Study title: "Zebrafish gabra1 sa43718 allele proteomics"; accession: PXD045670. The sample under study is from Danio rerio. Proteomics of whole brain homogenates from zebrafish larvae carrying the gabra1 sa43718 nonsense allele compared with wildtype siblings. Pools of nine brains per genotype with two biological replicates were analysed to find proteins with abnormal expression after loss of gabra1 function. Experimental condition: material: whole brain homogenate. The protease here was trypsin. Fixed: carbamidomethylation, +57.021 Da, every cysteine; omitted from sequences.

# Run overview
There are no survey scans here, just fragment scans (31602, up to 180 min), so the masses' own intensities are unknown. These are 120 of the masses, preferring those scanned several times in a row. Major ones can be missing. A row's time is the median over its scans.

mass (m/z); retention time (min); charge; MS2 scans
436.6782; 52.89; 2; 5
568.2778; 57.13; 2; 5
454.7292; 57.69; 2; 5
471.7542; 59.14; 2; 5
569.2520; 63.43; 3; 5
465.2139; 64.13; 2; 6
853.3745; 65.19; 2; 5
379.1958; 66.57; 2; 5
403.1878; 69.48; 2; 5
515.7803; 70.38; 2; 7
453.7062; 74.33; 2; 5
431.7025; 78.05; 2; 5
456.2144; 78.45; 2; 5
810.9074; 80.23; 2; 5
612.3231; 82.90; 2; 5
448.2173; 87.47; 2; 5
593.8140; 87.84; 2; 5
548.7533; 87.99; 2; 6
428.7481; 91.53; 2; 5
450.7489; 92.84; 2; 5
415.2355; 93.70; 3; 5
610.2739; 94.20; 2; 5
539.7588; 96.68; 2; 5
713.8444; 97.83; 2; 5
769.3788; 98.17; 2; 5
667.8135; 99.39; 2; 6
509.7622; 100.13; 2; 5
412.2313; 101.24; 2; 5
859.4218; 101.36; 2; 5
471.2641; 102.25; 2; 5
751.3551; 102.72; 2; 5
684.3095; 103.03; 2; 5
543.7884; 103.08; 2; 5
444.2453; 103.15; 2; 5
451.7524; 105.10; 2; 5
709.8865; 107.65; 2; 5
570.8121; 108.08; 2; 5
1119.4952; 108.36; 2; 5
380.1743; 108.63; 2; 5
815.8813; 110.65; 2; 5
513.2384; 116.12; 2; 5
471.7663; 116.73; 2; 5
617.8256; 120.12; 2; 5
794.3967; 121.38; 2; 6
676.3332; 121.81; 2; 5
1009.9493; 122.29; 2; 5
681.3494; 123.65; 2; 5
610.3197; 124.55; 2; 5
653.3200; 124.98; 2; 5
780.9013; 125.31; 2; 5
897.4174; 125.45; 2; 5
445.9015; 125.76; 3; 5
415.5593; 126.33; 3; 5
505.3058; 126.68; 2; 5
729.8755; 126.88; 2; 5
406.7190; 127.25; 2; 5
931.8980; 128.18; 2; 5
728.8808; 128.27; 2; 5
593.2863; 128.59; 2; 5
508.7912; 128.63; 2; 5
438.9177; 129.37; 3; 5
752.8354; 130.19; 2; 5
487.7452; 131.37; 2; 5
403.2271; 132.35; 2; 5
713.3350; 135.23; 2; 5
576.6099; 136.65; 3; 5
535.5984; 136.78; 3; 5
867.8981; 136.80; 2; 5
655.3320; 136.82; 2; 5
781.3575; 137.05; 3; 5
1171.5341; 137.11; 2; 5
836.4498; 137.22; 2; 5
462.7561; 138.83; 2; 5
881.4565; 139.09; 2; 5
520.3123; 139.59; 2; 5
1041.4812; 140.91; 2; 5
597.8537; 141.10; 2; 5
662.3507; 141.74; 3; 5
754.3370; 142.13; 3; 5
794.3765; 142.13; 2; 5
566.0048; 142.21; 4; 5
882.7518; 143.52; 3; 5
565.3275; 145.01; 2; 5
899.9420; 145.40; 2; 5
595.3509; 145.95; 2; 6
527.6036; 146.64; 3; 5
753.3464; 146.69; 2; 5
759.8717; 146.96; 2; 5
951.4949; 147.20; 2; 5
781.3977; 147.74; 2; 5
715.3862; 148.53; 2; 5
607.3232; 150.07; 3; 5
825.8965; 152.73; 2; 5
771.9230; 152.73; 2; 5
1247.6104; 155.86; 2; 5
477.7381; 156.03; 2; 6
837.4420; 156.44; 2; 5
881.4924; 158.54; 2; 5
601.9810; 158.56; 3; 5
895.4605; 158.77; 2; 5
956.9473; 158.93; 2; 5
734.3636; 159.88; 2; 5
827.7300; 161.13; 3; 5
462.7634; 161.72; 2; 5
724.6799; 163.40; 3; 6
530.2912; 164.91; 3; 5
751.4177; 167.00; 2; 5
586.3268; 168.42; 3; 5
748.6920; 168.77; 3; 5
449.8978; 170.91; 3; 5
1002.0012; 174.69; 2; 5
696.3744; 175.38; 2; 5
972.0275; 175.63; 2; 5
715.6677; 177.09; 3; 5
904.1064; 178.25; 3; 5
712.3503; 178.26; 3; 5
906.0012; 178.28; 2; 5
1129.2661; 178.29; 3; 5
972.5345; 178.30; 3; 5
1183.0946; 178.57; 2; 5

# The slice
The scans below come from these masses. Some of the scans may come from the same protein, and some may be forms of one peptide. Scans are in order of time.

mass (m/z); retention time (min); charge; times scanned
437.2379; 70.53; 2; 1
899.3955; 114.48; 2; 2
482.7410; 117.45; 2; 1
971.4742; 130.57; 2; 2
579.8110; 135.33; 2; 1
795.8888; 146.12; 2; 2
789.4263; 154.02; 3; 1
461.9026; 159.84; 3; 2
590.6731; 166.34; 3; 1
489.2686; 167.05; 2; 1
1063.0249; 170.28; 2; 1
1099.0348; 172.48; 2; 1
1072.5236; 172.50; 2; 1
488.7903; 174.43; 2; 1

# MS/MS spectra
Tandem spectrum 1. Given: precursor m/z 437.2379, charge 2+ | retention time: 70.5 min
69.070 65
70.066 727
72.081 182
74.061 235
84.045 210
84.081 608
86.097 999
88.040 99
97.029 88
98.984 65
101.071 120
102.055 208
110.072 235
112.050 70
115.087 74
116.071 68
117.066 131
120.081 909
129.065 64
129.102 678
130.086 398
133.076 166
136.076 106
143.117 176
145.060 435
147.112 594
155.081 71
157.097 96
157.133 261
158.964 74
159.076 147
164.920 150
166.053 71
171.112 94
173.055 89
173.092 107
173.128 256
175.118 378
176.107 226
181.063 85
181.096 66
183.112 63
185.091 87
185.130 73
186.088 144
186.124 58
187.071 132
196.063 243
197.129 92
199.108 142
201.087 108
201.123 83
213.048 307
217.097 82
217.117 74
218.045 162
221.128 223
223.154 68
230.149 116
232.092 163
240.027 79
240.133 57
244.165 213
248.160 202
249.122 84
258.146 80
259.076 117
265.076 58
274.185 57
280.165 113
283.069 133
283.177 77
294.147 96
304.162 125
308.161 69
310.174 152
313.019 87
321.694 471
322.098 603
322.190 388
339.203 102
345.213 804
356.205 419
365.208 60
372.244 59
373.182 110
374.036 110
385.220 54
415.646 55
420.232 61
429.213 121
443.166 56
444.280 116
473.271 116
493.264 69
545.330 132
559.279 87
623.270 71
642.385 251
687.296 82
Shortlist:
1. SGSPTVPTK	0.99
Protein: Calcium/calmodulin-dependent protein kinase type II delta 1 chain (camk2d1, Q6DEH3)
Peaks accounted for:
y1 147.112
y2 248.160
y3 345.213
y4 444.280
y5 545.330
y6 642.385
y6++ 321.694
y7++ 365.208
b2 145.060
b3 232.092
y1-H2O 129.102
y1-NH3 130.086
y2-H2O 230.149
y7-H2O++ 356.205
a2 117.066
imm. P 70.066
imm. V 72.081
imm. T 74.061
imm. K-NH3 84.081

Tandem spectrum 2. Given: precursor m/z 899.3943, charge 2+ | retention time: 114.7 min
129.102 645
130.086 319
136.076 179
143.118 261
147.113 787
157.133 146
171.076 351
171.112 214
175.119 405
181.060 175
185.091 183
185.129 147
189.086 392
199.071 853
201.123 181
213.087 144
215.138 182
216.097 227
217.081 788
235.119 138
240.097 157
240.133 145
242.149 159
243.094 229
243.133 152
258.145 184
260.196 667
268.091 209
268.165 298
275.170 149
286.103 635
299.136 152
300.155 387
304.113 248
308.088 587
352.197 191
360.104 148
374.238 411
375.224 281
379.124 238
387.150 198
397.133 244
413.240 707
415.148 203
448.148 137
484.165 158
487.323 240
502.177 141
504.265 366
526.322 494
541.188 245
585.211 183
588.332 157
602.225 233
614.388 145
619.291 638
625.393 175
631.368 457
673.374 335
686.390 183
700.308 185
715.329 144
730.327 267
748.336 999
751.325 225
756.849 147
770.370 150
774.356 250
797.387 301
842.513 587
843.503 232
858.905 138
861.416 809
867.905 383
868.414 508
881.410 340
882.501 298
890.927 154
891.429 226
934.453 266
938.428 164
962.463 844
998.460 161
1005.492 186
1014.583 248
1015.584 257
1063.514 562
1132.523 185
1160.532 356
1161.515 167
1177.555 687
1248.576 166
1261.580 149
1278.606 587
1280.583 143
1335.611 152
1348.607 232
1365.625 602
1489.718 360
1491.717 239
Shortlist:
1. ESSESTNTTIEDEDIK	0.99
Protein: Calcium/calmodulin-dependent protein kinase type II delta 1 chain (camk2d1, Q6DEH3)
Peaks accounted for:
y1 147.113
y2 260.196
y3 375.224
y4 504.265
y5 619.291
y6 748.336
y7 861.416
y8 962.463
y9 1063.514
y10 1177.555
y11 1278.606
y12 1365.625
b2 217.081
b3 304.113
y1-H2O 129.102
y1-NH3 130.086
y6-H2O 730.327
y10-NH3 1160.532
y11-NH3 1261.580
y12-NH3 1348.607
b2-H2O 199.071
b3-H2O 286.103
b4-H2O 415.148
b5-H2O 502.177
a2 189.086
int. DED 360.104

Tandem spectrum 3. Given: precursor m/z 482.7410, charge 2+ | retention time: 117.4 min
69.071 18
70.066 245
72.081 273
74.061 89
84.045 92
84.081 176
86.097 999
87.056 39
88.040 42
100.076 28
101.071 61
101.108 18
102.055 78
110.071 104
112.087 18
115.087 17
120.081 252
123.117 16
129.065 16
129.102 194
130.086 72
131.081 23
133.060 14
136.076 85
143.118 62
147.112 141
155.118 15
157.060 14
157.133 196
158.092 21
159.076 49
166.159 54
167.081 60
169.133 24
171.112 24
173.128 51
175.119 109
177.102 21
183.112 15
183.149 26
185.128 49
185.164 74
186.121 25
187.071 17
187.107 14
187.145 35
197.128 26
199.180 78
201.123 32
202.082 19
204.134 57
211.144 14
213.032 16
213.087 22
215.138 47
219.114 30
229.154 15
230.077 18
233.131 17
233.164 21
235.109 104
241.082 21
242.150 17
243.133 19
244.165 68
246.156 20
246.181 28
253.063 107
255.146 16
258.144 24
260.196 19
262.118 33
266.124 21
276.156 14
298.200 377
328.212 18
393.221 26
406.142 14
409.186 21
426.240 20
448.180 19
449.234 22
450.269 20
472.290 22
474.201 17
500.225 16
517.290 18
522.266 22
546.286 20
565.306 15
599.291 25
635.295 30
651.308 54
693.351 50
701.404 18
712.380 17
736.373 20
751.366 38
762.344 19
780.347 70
Shortlist:
1. ALEEEFAR	0.99
Protein: non-specific serine/threonine protein kinase (slkb, B8A4S3)
Peaks accounted for:
y1 175.119
y2 246.156
y3 393.221
y4 522.266
y5 651.308
y6 780.347
b2 185.128
y1-NH3 158.092
y6-H2O 762.344
a2 157.133
imm. E-H2O 84.045
imm. L/I 86.097
imm. E 102.055
imm. R-NH3 112.087
imm. F 120.081
Further peaks fit a co-eluting peptide: HQSFVLVGETGSGK (3+, m/z 482.58): y1 147.112, y2 204.134, b2 266.124, y5 449.234, b4 500.225, b5 599.291, y7 635.295, b6 712.380

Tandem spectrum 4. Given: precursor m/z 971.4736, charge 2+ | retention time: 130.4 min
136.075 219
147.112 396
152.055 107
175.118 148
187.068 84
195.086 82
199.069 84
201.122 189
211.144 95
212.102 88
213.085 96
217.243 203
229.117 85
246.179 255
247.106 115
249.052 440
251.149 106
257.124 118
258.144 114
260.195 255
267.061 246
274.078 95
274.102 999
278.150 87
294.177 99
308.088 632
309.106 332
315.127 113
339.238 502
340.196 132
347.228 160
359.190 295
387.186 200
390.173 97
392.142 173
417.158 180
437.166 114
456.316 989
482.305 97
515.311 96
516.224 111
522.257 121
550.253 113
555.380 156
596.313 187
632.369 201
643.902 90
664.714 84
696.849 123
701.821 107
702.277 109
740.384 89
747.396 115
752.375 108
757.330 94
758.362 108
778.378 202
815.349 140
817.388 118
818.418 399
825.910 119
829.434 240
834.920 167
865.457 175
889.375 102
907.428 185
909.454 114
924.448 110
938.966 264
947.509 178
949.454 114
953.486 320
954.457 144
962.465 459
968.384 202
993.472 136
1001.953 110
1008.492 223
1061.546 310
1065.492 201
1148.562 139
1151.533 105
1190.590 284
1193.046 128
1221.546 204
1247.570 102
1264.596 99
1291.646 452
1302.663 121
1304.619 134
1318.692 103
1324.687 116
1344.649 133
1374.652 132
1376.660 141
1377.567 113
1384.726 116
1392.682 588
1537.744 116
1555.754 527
Shortlist:
1. TGDIYTTENSIDRESLK	0.99
Protein: Protocadherin-1 isoform X1 (pcdh1b, A0AC58H8A1)
Peaks accounted for:
y1 147.112
y2 260.195
y3 347.228
y5 632.369
y6 747.396
y8 947.509
y9 1061.546
y10 1190.590
y11 1291.646
y12 1392.682
y12++ 696.849
y13 1555.754
y13++ 778.378
y14++ 834.920
b3 274.102
b4 387.186
b5 550.253
y13-H2O 1537.744
y14-H2O++ 825.910
a4 359.190
a5 522.257
prec-H2O++ 962.465
imm. Y 136.075

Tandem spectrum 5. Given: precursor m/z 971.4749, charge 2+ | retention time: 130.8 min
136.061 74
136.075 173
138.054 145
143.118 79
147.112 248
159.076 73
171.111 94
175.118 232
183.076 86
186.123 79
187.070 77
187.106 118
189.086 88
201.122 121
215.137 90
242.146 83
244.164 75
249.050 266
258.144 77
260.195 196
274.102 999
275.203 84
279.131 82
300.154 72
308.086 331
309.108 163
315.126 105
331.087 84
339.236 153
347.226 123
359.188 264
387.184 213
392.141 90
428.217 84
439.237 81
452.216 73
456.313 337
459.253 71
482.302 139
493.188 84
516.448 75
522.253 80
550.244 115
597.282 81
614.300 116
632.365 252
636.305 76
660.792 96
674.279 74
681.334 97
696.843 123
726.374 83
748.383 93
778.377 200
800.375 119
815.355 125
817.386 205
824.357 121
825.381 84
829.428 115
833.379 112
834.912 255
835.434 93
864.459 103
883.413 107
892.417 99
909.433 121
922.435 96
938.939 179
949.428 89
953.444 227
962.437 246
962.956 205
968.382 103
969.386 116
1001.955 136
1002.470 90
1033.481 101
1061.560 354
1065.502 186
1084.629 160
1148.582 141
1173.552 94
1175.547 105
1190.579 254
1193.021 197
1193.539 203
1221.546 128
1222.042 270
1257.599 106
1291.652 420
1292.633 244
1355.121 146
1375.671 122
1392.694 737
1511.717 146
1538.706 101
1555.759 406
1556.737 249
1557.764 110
Same precursor as scan 4 and at about the same time. The peaks in common include scan 4's y9, y10, y11, y12, y12++, y13, y13++ and y14++.
Shortlist:
1. TGDIYTTENSIDRESLK	0.99
Protein: Protocadherin-1 isoform X1 (pcdh1b, A0AC58H8A1)
Peaks accounted for:
y1 147.112
y2 260.195
y3 347.226
y5 632.365
y9 1061.560
y10 1190.579
y11 1291.652
y12 1392.694
y12++ 696.843
y13 1555.759
y13++ 778.377
y14++ 834.912
y15++ 892.417
b2 159.076
b3 274.102
b4 387.184
b5 550.244
y4-NH3 459.253
y10-NH3 1173.552
y12-NH3 1375.671
y13-NH3 1538.706
y15-H2O++ 883.413
b15-NH3++ 833.379
a4 359.188
a5 522.253
prec-NH3++ 962.956
imm. Y 136.075

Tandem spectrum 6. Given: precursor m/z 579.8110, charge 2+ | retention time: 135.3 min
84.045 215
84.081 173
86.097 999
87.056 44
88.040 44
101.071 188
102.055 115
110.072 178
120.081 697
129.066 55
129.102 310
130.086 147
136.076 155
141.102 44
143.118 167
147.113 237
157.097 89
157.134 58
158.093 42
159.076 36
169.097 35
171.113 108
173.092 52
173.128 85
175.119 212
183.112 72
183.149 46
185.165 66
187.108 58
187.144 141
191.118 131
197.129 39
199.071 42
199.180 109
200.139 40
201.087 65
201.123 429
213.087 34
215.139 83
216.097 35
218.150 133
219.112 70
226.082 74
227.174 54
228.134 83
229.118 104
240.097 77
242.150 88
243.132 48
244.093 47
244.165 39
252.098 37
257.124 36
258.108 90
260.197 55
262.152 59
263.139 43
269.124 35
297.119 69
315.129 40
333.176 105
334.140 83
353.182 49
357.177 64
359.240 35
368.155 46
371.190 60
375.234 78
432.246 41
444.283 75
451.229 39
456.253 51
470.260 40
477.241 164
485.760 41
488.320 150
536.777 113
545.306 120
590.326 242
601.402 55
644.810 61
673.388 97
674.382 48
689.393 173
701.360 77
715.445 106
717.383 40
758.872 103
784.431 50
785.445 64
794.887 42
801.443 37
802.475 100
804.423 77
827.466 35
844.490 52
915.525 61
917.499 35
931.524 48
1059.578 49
Shortlist:
1. ENAENIILSR	0.99
Protein: Complement C5 (c5, E7FCV2)
Peaks accounted for:
y1 175.119
y2 262.152
y3 375.234
y4 488.320
y5 601.402
y6 715.445
y7 844.490
y8 915.525
b2 244.093
b3 315.129
y1-NH3 158.093
y7-NH3 827.466
b2-H2O 226.082
b3-H2O 297.119
a1 102.055
a2 216.097
int. ENII 470.260
imm. E-H2O 84.045
imm. L/I 86.097
imm. N 87.056
Further peaks fit a co-eluting peptide: DLQQQLVDAK (2+, m/z 579.31): y1 147.113, y2 218.150, b2 229.118, y3 333.176, b3 357.177, y4 432.246, y6 673.388, y7 801.443

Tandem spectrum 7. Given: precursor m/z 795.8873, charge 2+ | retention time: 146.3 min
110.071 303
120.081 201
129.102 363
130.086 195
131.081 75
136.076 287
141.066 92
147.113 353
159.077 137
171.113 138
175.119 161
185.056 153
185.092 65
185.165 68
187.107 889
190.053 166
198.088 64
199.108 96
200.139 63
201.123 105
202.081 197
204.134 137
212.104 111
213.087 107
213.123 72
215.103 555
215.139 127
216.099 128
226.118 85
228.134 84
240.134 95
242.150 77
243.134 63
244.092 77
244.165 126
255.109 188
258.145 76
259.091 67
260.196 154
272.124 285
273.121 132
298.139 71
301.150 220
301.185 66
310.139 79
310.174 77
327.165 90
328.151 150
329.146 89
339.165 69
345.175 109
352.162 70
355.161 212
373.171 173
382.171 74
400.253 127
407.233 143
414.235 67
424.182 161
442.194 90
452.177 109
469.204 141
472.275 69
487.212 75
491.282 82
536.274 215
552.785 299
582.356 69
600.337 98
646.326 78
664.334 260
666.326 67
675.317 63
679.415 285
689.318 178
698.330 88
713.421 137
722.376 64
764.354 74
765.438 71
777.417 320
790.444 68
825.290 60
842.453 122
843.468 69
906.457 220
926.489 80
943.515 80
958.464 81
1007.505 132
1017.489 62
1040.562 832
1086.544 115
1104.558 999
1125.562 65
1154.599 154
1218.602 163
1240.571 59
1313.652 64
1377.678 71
Shortlist:
1. DVGTNPTELQEM[Oxidation]LK	0.99
Protein: MAGUK p55 subfamily member 6b isoform X1 (pals2b, A0A8M2BHB1)
Peaks accounted for:
y1 147.113
y2 260.196
y3 407.233
y4 536.274
y5 664.334
y6 777.417
y7 906.457
y8 1007.505
y9 1104.558
y9++ 552.785
y10 1218.602
b2 215.103
b3 272.124
b4 373.171
b5 487.212
y1-H2O 129.102
y1-NH3 130.086
y4-CH4SO 472.275
y5-CH4SO 600.337
y5-H2O 646.326
y6-CH4SO 713.421
y8-CH4SO 943.515
y9-CH4SO 1040.562
y9-H2O 1086.544
y10-CH4SO 1154.599
b4-H2O 355.161
b5-H2O 469.204
a2 187.107
a4 345.175
int. VGT-H2O 240.134
int. GTN-H2O 255.109
int. VGT 258.145
int. GTN 273.121
int. PTE-H2O 310.139
int. PTE 328.151
int. NPTE 442.194
int. PTELQE 698.330

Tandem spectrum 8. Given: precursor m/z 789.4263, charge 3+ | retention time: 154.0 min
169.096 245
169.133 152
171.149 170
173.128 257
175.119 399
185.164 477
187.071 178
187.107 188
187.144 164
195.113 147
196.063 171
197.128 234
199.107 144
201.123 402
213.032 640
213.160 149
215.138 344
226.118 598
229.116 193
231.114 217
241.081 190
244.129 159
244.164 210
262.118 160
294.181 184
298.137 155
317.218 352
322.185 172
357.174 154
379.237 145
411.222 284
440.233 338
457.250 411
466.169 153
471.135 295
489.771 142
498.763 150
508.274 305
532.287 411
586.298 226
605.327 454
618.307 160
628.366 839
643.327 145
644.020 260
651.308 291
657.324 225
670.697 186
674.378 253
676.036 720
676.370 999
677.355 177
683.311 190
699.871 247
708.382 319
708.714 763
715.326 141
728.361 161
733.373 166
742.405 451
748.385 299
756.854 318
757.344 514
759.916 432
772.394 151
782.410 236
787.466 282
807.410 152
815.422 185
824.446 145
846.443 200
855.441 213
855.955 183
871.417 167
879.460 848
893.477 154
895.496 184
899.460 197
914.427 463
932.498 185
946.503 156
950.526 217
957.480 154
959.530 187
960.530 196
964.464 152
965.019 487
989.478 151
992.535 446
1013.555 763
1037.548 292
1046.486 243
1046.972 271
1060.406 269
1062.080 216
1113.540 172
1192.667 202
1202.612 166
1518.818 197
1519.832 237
Shortlist:
1. GSVPPPALEPQTTVIHNPVDGIK	0.99
Protein: a variant or close relative of Calcium/calmodulin-dependent protein kinase type II delta 1 chain (camk2d1, Q6DEH3)
Peaks accounted for:
y3 317.218
y6 628.366
y7 742.405
y8 879.460
y8++ 440.233
y9 992.535
y11 1192.667
y14 1518.818
y14++ 759.916
y15++ 824.446
y18++ 965.019
y19++ 1013.555
y20++ 1062.080
y20+++ 708.382
b3 244.129
y15-H2O++ 815.422
b3-H2O 226.118
int. VPP 294.181
int. PALE 411.222
int. PPALE 508.274
int. PPPALE 605.327
y20+++ isotope 708.714
y14 isotope 1519.832

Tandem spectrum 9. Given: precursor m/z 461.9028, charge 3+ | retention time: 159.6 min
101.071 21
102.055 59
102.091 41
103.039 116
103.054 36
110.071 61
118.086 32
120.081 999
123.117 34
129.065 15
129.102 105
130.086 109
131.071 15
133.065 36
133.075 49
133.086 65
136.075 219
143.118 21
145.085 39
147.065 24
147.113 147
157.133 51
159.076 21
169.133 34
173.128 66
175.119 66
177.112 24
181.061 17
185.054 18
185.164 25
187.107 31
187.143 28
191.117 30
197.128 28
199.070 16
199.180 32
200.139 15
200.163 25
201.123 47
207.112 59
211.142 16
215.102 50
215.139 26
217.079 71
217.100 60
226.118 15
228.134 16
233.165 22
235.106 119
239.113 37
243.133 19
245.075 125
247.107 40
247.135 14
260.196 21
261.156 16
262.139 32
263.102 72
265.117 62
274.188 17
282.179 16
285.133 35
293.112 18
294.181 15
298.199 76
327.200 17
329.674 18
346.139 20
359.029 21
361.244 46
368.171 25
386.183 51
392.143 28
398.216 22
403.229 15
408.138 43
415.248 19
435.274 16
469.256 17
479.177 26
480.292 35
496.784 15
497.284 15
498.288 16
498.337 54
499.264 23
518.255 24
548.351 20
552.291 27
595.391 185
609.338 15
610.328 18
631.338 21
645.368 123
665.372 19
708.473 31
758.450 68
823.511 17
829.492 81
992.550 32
Shortlist:
1. FDEYAIFHTIK	0.99
Protein: Lipocalin-type prostaglandin D synthase-like protein (ptgdsb.1, Q8QGV5)
Peaks accounted for:
y1 147.113
y2 260.196
y3 361.244
y5 645.368
y6 758.450
y7 829.492
y7++ 415.248
y8 992.550
y8++ 496.784
b2 263.102
b3 392.143
y1-H2O 129.102
y1-NH3 130.086
y4-H2O 480.292
y9-H2O++ 552.291
a2 235.106
int. TI-CO 187.143
int. TI-H2O 197.128
int. TI 215.139
int. HT 239.113
int. DE 245.075
int. EY-CO 265.117
int. FH 285.133
int. EY 293.112
int. FHT-H2O 368.171
int. FHT 386.183
int. IFH 398.216
int. DEY 408.138
int. AIFH 469.256
int. DEYA 479.177
int. IFHT 499.264
imm. E 102.055
imm. H 110.071
imm. F 120.081
imm. Y 136.075
y8++ isotope 497.284

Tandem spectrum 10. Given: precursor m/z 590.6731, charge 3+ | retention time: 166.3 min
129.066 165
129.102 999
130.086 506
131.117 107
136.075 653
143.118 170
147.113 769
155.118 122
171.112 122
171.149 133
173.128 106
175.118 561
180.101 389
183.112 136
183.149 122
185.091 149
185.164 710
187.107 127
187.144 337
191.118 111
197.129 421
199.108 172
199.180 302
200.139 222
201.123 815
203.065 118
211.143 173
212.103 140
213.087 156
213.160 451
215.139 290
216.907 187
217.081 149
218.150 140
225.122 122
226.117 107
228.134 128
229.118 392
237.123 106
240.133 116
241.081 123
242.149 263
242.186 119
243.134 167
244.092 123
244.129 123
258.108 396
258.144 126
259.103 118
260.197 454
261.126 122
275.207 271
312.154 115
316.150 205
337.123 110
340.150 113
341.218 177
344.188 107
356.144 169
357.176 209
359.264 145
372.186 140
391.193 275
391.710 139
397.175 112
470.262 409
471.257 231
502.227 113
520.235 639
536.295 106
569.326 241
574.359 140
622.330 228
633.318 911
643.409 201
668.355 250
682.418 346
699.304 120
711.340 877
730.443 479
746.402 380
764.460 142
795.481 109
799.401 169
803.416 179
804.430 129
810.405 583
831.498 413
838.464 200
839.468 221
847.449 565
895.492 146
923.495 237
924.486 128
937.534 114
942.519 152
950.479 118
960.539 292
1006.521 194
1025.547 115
Shortlist:
1. VLQEVLQETSGNIVLK	0.99
Protein: a variant or close relative of MAGUK p55 subfamily member 6b isoform X1 (pals2b, A0A8M2BHB1)
Peaks accounted for:
y1 147.113
y2 260.197
y3 359.264
y6 643.409
y7 730.443
y8 831.498
y9 960.539
b2 213.160
b3 341.218
b4 470.262
b5 569.326
b6 682.418
y1-H2O 129.102
y1-NH3 130.086
y2-H2O 242.186
y9-H2O 942.519
y10-NH3++ 536.295
a2 185.164
int. SGN 259.103
int. QEV 357.176
int. SGNI 372.186
Further peaks fit a co-eluting peptide: GPVREGDVLTLLESER (3+, m/z 590.65): y1 175.118, y3 391.193, y4 520.235, y5 633.318, b7 711.340, y6 746.402, b8 810.405, y7 847.449, b9 923.495

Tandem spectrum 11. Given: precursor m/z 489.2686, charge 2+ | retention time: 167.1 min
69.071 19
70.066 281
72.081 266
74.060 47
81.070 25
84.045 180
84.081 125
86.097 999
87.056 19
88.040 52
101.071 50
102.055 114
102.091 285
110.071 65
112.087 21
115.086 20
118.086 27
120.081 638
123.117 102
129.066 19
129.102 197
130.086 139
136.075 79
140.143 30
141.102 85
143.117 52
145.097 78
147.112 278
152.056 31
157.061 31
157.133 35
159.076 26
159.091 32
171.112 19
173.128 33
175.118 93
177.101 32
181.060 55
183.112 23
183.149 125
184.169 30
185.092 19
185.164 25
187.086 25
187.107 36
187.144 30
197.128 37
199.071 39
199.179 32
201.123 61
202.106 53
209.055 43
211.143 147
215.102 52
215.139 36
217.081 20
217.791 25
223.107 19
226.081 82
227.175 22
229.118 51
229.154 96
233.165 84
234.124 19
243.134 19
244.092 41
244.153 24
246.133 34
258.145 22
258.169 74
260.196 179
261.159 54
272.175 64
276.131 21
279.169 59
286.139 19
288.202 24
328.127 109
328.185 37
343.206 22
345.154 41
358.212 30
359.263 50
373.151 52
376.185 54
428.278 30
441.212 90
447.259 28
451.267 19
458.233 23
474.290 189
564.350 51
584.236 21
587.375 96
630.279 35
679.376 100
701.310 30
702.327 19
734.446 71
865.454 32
Shortlist:
1. ENFLDVLK	0.99
Protein: Endothelin-converting enzyme 2b isoform X1 (ece2b, A0AC58HBR7)
Peaks accounted for:
y1 147.112
y2 260.196
y3 359.263
y4 474.290
y5 587.375
y6 734.446
b2 244.092
y1-H2O 129.102
y1-NH3 130.086
b2-H2O 226.081
b3-H2O 373.151
b6-NH3 701.310
a1 102.055
int. DV-CO 187.107
int. LD-CO 201.123
int. DV 215.102
int. LD 229.118
int. FL-CO 233.165
int. FL 261.159
int. LDV 328.185
int. FLD 376.185
imm. V 72.081
imm. E-H2O 84.045
imm. K-NH3 84.081
imm. L/I 86.097
imm. N 87.056
imm. D 88.040
imm. F 120.081

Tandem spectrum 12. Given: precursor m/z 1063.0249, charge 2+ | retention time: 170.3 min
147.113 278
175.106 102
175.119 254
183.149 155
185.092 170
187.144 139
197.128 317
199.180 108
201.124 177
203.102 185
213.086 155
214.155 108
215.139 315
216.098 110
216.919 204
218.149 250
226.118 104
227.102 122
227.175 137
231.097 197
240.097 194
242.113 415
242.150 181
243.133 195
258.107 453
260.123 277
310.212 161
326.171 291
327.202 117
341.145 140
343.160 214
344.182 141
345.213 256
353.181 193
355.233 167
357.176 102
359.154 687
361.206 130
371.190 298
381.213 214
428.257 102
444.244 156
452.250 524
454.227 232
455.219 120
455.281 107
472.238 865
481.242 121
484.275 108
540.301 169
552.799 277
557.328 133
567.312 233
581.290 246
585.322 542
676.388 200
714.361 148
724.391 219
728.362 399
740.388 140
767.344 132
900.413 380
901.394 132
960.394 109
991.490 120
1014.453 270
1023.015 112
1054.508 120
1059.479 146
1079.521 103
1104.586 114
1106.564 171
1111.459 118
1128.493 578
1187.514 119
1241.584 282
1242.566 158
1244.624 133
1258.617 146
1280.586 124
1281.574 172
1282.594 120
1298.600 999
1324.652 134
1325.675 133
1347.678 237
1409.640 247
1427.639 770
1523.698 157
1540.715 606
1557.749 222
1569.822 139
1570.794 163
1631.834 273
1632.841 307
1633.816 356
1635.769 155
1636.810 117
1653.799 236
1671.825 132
Shortlist:
1. ITEQLIEGLNNGDFEAYAK	0.99
Protein: a variant or close relative of Calcium/calmodulin-dependent protein kinase type II delta 1 chain (camk2d1, Q6DEH3)
Peaks accounted for:
y1 147.113
y2 218.149
y3 381.213
y4 452.250
y5 581.290
y6 728.362
y8 900.413
y9 1014.453
y10 1128.493
y11 1241.584
y12 1298.600
y13 1427.639
y14 1540.715
y15 1653.799
b2 215.139
b3 344.182
b4 472.238
b5 585.322
y2-NH3 201.124
y10-NH3 1111.459
y12-H2O 1280.586
y12-NH3 1281.574
y13-H2O 1409.640
y14-NH3 1523.698
b2-H2O 197.128
b3-H2O 326.171
b4-H2O 454.227
b4-NH3 455.219
b5-H2O 567.312
a2 187.144
a4 444.244
a5 557.328
prec-NH3++ 1054.508
int. LI-CO 199.180
int. TE-CO 203.102
int. TE-H2O 213.086
int. QL-CO 214.155
int. LI 227.175
int. TE 231.097
int. EQ-H2O 240.097
int. QL 242.150
int. IE 243.133
int. EQ 258.107
int. TEQ-H2O 341.145
int. EQL-H2O 353.181
int. QLI 355.233
int. TEQ 359.154
int. EQL 371.190
int. EQLI 484.275

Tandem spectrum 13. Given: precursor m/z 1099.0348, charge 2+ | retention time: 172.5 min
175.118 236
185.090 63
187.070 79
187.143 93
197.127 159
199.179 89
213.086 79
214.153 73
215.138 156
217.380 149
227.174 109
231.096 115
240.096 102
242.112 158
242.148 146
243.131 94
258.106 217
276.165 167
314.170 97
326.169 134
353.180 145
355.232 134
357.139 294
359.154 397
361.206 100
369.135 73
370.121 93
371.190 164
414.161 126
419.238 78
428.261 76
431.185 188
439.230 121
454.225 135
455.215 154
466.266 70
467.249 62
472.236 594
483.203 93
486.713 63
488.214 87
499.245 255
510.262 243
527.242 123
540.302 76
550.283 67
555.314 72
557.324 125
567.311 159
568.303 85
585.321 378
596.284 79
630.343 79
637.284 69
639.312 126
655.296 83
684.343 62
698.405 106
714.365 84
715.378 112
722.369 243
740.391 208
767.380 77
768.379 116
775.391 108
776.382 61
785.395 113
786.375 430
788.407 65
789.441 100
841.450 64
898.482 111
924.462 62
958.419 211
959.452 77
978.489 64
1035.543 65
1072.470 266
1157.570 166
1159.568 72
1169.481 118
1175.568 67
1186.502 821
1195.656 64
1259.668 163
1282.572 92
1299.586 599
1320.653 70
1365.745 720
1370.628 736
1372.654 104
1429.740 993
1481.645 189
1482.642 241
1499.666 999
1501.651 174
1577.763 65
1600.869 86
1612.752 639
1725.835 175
Shortlist:
1. ITEQLIEAINNGDFEAYTR	0.90
Protein: a variant or close relative of Calcium/calmodulin-dependent protein kinase type II delta 1 chain (camk2d1, Q6DEH3)
Peaks accounted for:
y1 175.118
y2 276.165
y3 439.230
y4 510.262
y5 639.312
y6 786.375
y8 958.419
y9 1072.470
y10 1186.502
y11 1299.586
y12 1370.628
y13 1499.666
y14 1612.752
y15 1725.835
b2 215.138
b4 472.236
b5 585.321
b6 698.405
b8 898.482
y10-NH3 1169.481
y11-NH3 1282.572
y13-H2O 1481.645
y13-NH3 1482.642
b2-H2O 197.127
b3-H2O 326.169
b4-H2O 454.225
b4-NH3 455.215
b5-H2O 567.311
a2 187.143
a5 557.324
int. LI-CO 199.179
int. TE-H2O 213.086
int. QL-CO 214.153
int. LI 227.174
int. TE 231.096
int. EQ-H2O 240.096
int. QL 242.148
int. IE 243.131
int. EQ 258.106
int. IEA 314.170
int. EQL-H2O 353.180
int. QLI 355.232
int. TEQ 359.154
int. EQL 371.190

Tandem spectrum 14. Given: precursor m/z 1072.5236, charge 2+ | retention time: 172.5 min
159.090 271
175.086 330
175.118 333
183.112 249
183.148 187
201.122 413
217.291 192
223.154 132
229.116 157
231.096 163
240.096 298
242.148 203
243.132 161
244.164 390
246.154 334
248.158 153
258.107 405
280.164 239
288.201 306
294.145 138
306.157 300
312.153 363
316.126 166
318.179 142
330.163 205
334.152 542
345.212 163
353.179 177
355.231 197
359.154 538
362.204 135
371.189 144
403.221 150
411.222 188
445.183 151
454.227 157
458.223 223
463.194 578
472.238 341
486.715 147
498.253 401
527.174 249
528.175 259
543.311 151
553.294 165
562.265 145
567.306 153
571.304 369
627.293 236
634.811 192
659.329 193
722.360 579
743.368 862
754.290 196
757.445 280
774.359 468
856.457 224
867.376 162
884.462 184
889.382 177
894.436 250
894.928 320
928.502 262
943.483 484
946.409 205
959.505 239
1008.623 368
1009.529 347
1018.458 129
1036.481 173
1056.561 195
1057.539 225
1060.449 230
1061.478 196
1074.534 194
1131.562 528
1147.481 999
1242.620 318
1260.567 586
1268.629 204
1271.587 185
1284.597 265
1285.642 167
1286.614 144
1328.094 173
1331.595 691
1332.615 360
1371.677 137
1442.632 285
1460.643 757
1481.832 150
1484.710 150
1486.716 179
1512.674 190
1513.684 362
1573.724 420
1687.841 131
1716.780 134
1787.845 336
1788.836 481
Shortlist:
1. VTEQLIEAISNGDFESYTK	0.99
Protein: a variant or close relative of Calcium/calmodulin-dependent protein kinase type II delta 1 chain (camk2d1, Q6DEH3)
Peaks accounted for:
y2 248.158
y3 411.222
y4 498.253
y5 627.293
y6 774.359
y7 889.382
y8 946.409
y9 1060.449
y10 1147.481
y11 1260.567
y12 1331.595
y13 1460.643
y14 1573.724
b2 201.122
b3 330.163
b4 458.223
b5 571.304
b8 884.462
y13-H2O 1442.632
b2-H2O 183.112
b3-H2O 312.153
b5-H2O 553.294
b16-NH3 1716.780
a5 543.311
int. EQL-H2O 353.179
int. QLI 355.231
int. TEQ 359.154
int. EQL 371.189
int. TEQL 472.238

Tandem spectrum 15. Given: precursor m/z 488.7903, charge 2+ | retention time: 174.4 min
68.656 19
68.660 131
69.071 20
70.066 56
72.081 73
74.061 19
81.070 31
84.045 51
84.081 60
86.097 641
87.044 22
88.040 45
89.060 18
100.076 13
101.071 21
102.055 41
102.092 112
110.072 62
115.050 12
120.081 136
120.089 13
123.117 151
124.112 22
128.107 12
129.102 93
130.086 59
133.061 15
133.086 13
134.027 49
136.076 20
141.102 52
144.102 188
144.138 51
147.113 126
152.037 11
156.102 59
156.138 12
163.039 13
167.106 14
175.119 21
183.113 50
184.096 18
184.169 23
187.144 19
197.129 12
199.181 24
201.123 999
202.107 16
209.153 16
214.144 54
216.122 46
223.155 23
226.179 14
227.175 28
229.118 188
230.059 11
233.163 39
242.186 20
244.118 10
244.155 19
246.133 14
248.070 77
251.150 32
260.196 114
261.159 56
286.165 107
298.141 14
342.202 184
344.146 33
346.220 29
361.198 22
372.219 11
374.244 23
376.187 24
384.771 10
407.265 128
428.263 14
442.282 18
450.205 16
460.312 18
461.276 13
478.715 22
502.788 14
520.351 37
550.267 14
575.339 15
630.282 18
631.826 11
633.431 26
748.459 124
Shortlist:
1. DIDLIFLK	0.85
2. DLDLIFLK	0.15
Leucine and isoleucine cannot be told apart here.
Protein: MAGUK p55 subfamily member 6b isoform X1 (pals2b, A0A8M2BHB1)
Peaks accounted for (first sequence):
y1 147.113
y2 260.196
y3 407.265
y4 520.351
y5 633.431
y6 748.459
b2 229.118
b3 344.146
y1-H2O 129.102
y1-NH3 130.086
y2-H2O 242.186
a1 88.040
a2 201.123
int. LI-CO 199.181
int. LI 227.175
int. IF-CO 233.163
int. IF 261.159
int. IDL 342.202
int. LIF 374.244
imm. K-NH3 84.081
imm. L/I 86.097
imm. F 120.081

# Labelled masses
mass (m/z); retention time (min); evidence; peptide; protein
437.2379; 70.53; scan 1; SGSPTVPTK; camk2d1
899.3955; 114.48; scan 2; ESSESTNTTIEDEDIK; camk2d1
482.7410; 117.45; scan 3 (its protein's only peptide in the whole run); ALEEEFAR; slkb (rests on one peptide)
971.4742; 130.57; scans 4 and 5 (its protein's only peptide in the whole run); TGDIYTTENSIDRESLK; pcdh1b (rests on one peptide)
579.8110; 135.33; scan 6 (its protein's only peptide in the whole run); ENAENIILSR; Complement C5 (E7FCV2) (rests on one peptide)
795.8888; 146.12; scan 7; DVGTNPTELQEM[Oxidation]LK; pals2b
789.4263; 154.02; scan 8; GSVPPPALEPQTTVIHNPVDGIK; a variant or close relative of camk2d1
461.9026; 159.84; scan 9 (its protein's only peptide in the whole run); FDEYAIFHTIK; ptgdsb.1 (rests on one peptide)
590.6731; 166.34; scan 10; VLQEVLQETSGNIVLK; a variant or close relative of pals2b
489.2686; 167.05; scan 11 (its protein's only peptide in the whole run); ENFLDVLK; ece2b (rests on one peptide)
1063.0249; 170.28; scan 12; ITEQLIEGLNNGDFEAYAK; a variant or close relative of camk2d1
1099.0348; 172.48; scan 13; ITEQLIEAINNGDFEAYTR; a variant or close relative of camk2d1
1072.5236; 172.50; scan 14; VTEQLIEAISNGDFESYTK; a variant or close relative of camk2d1
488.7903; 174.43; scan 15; DIDLIFLK; pals2b

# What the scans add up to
- Scans 1, 2, 8, 12, 13 and 14: 6 peptides of Calcium/calmodulin-dependent protein kinase type II delta 1 chain (camk2d1, Q6DEH3) or of its close relatives.
- Scans 7, 10 and 15: 3 peptides of MAGUK p55 subfamily member 6b isoform X1 (pals2b, A0A8M2BHB1) or of its close relatives.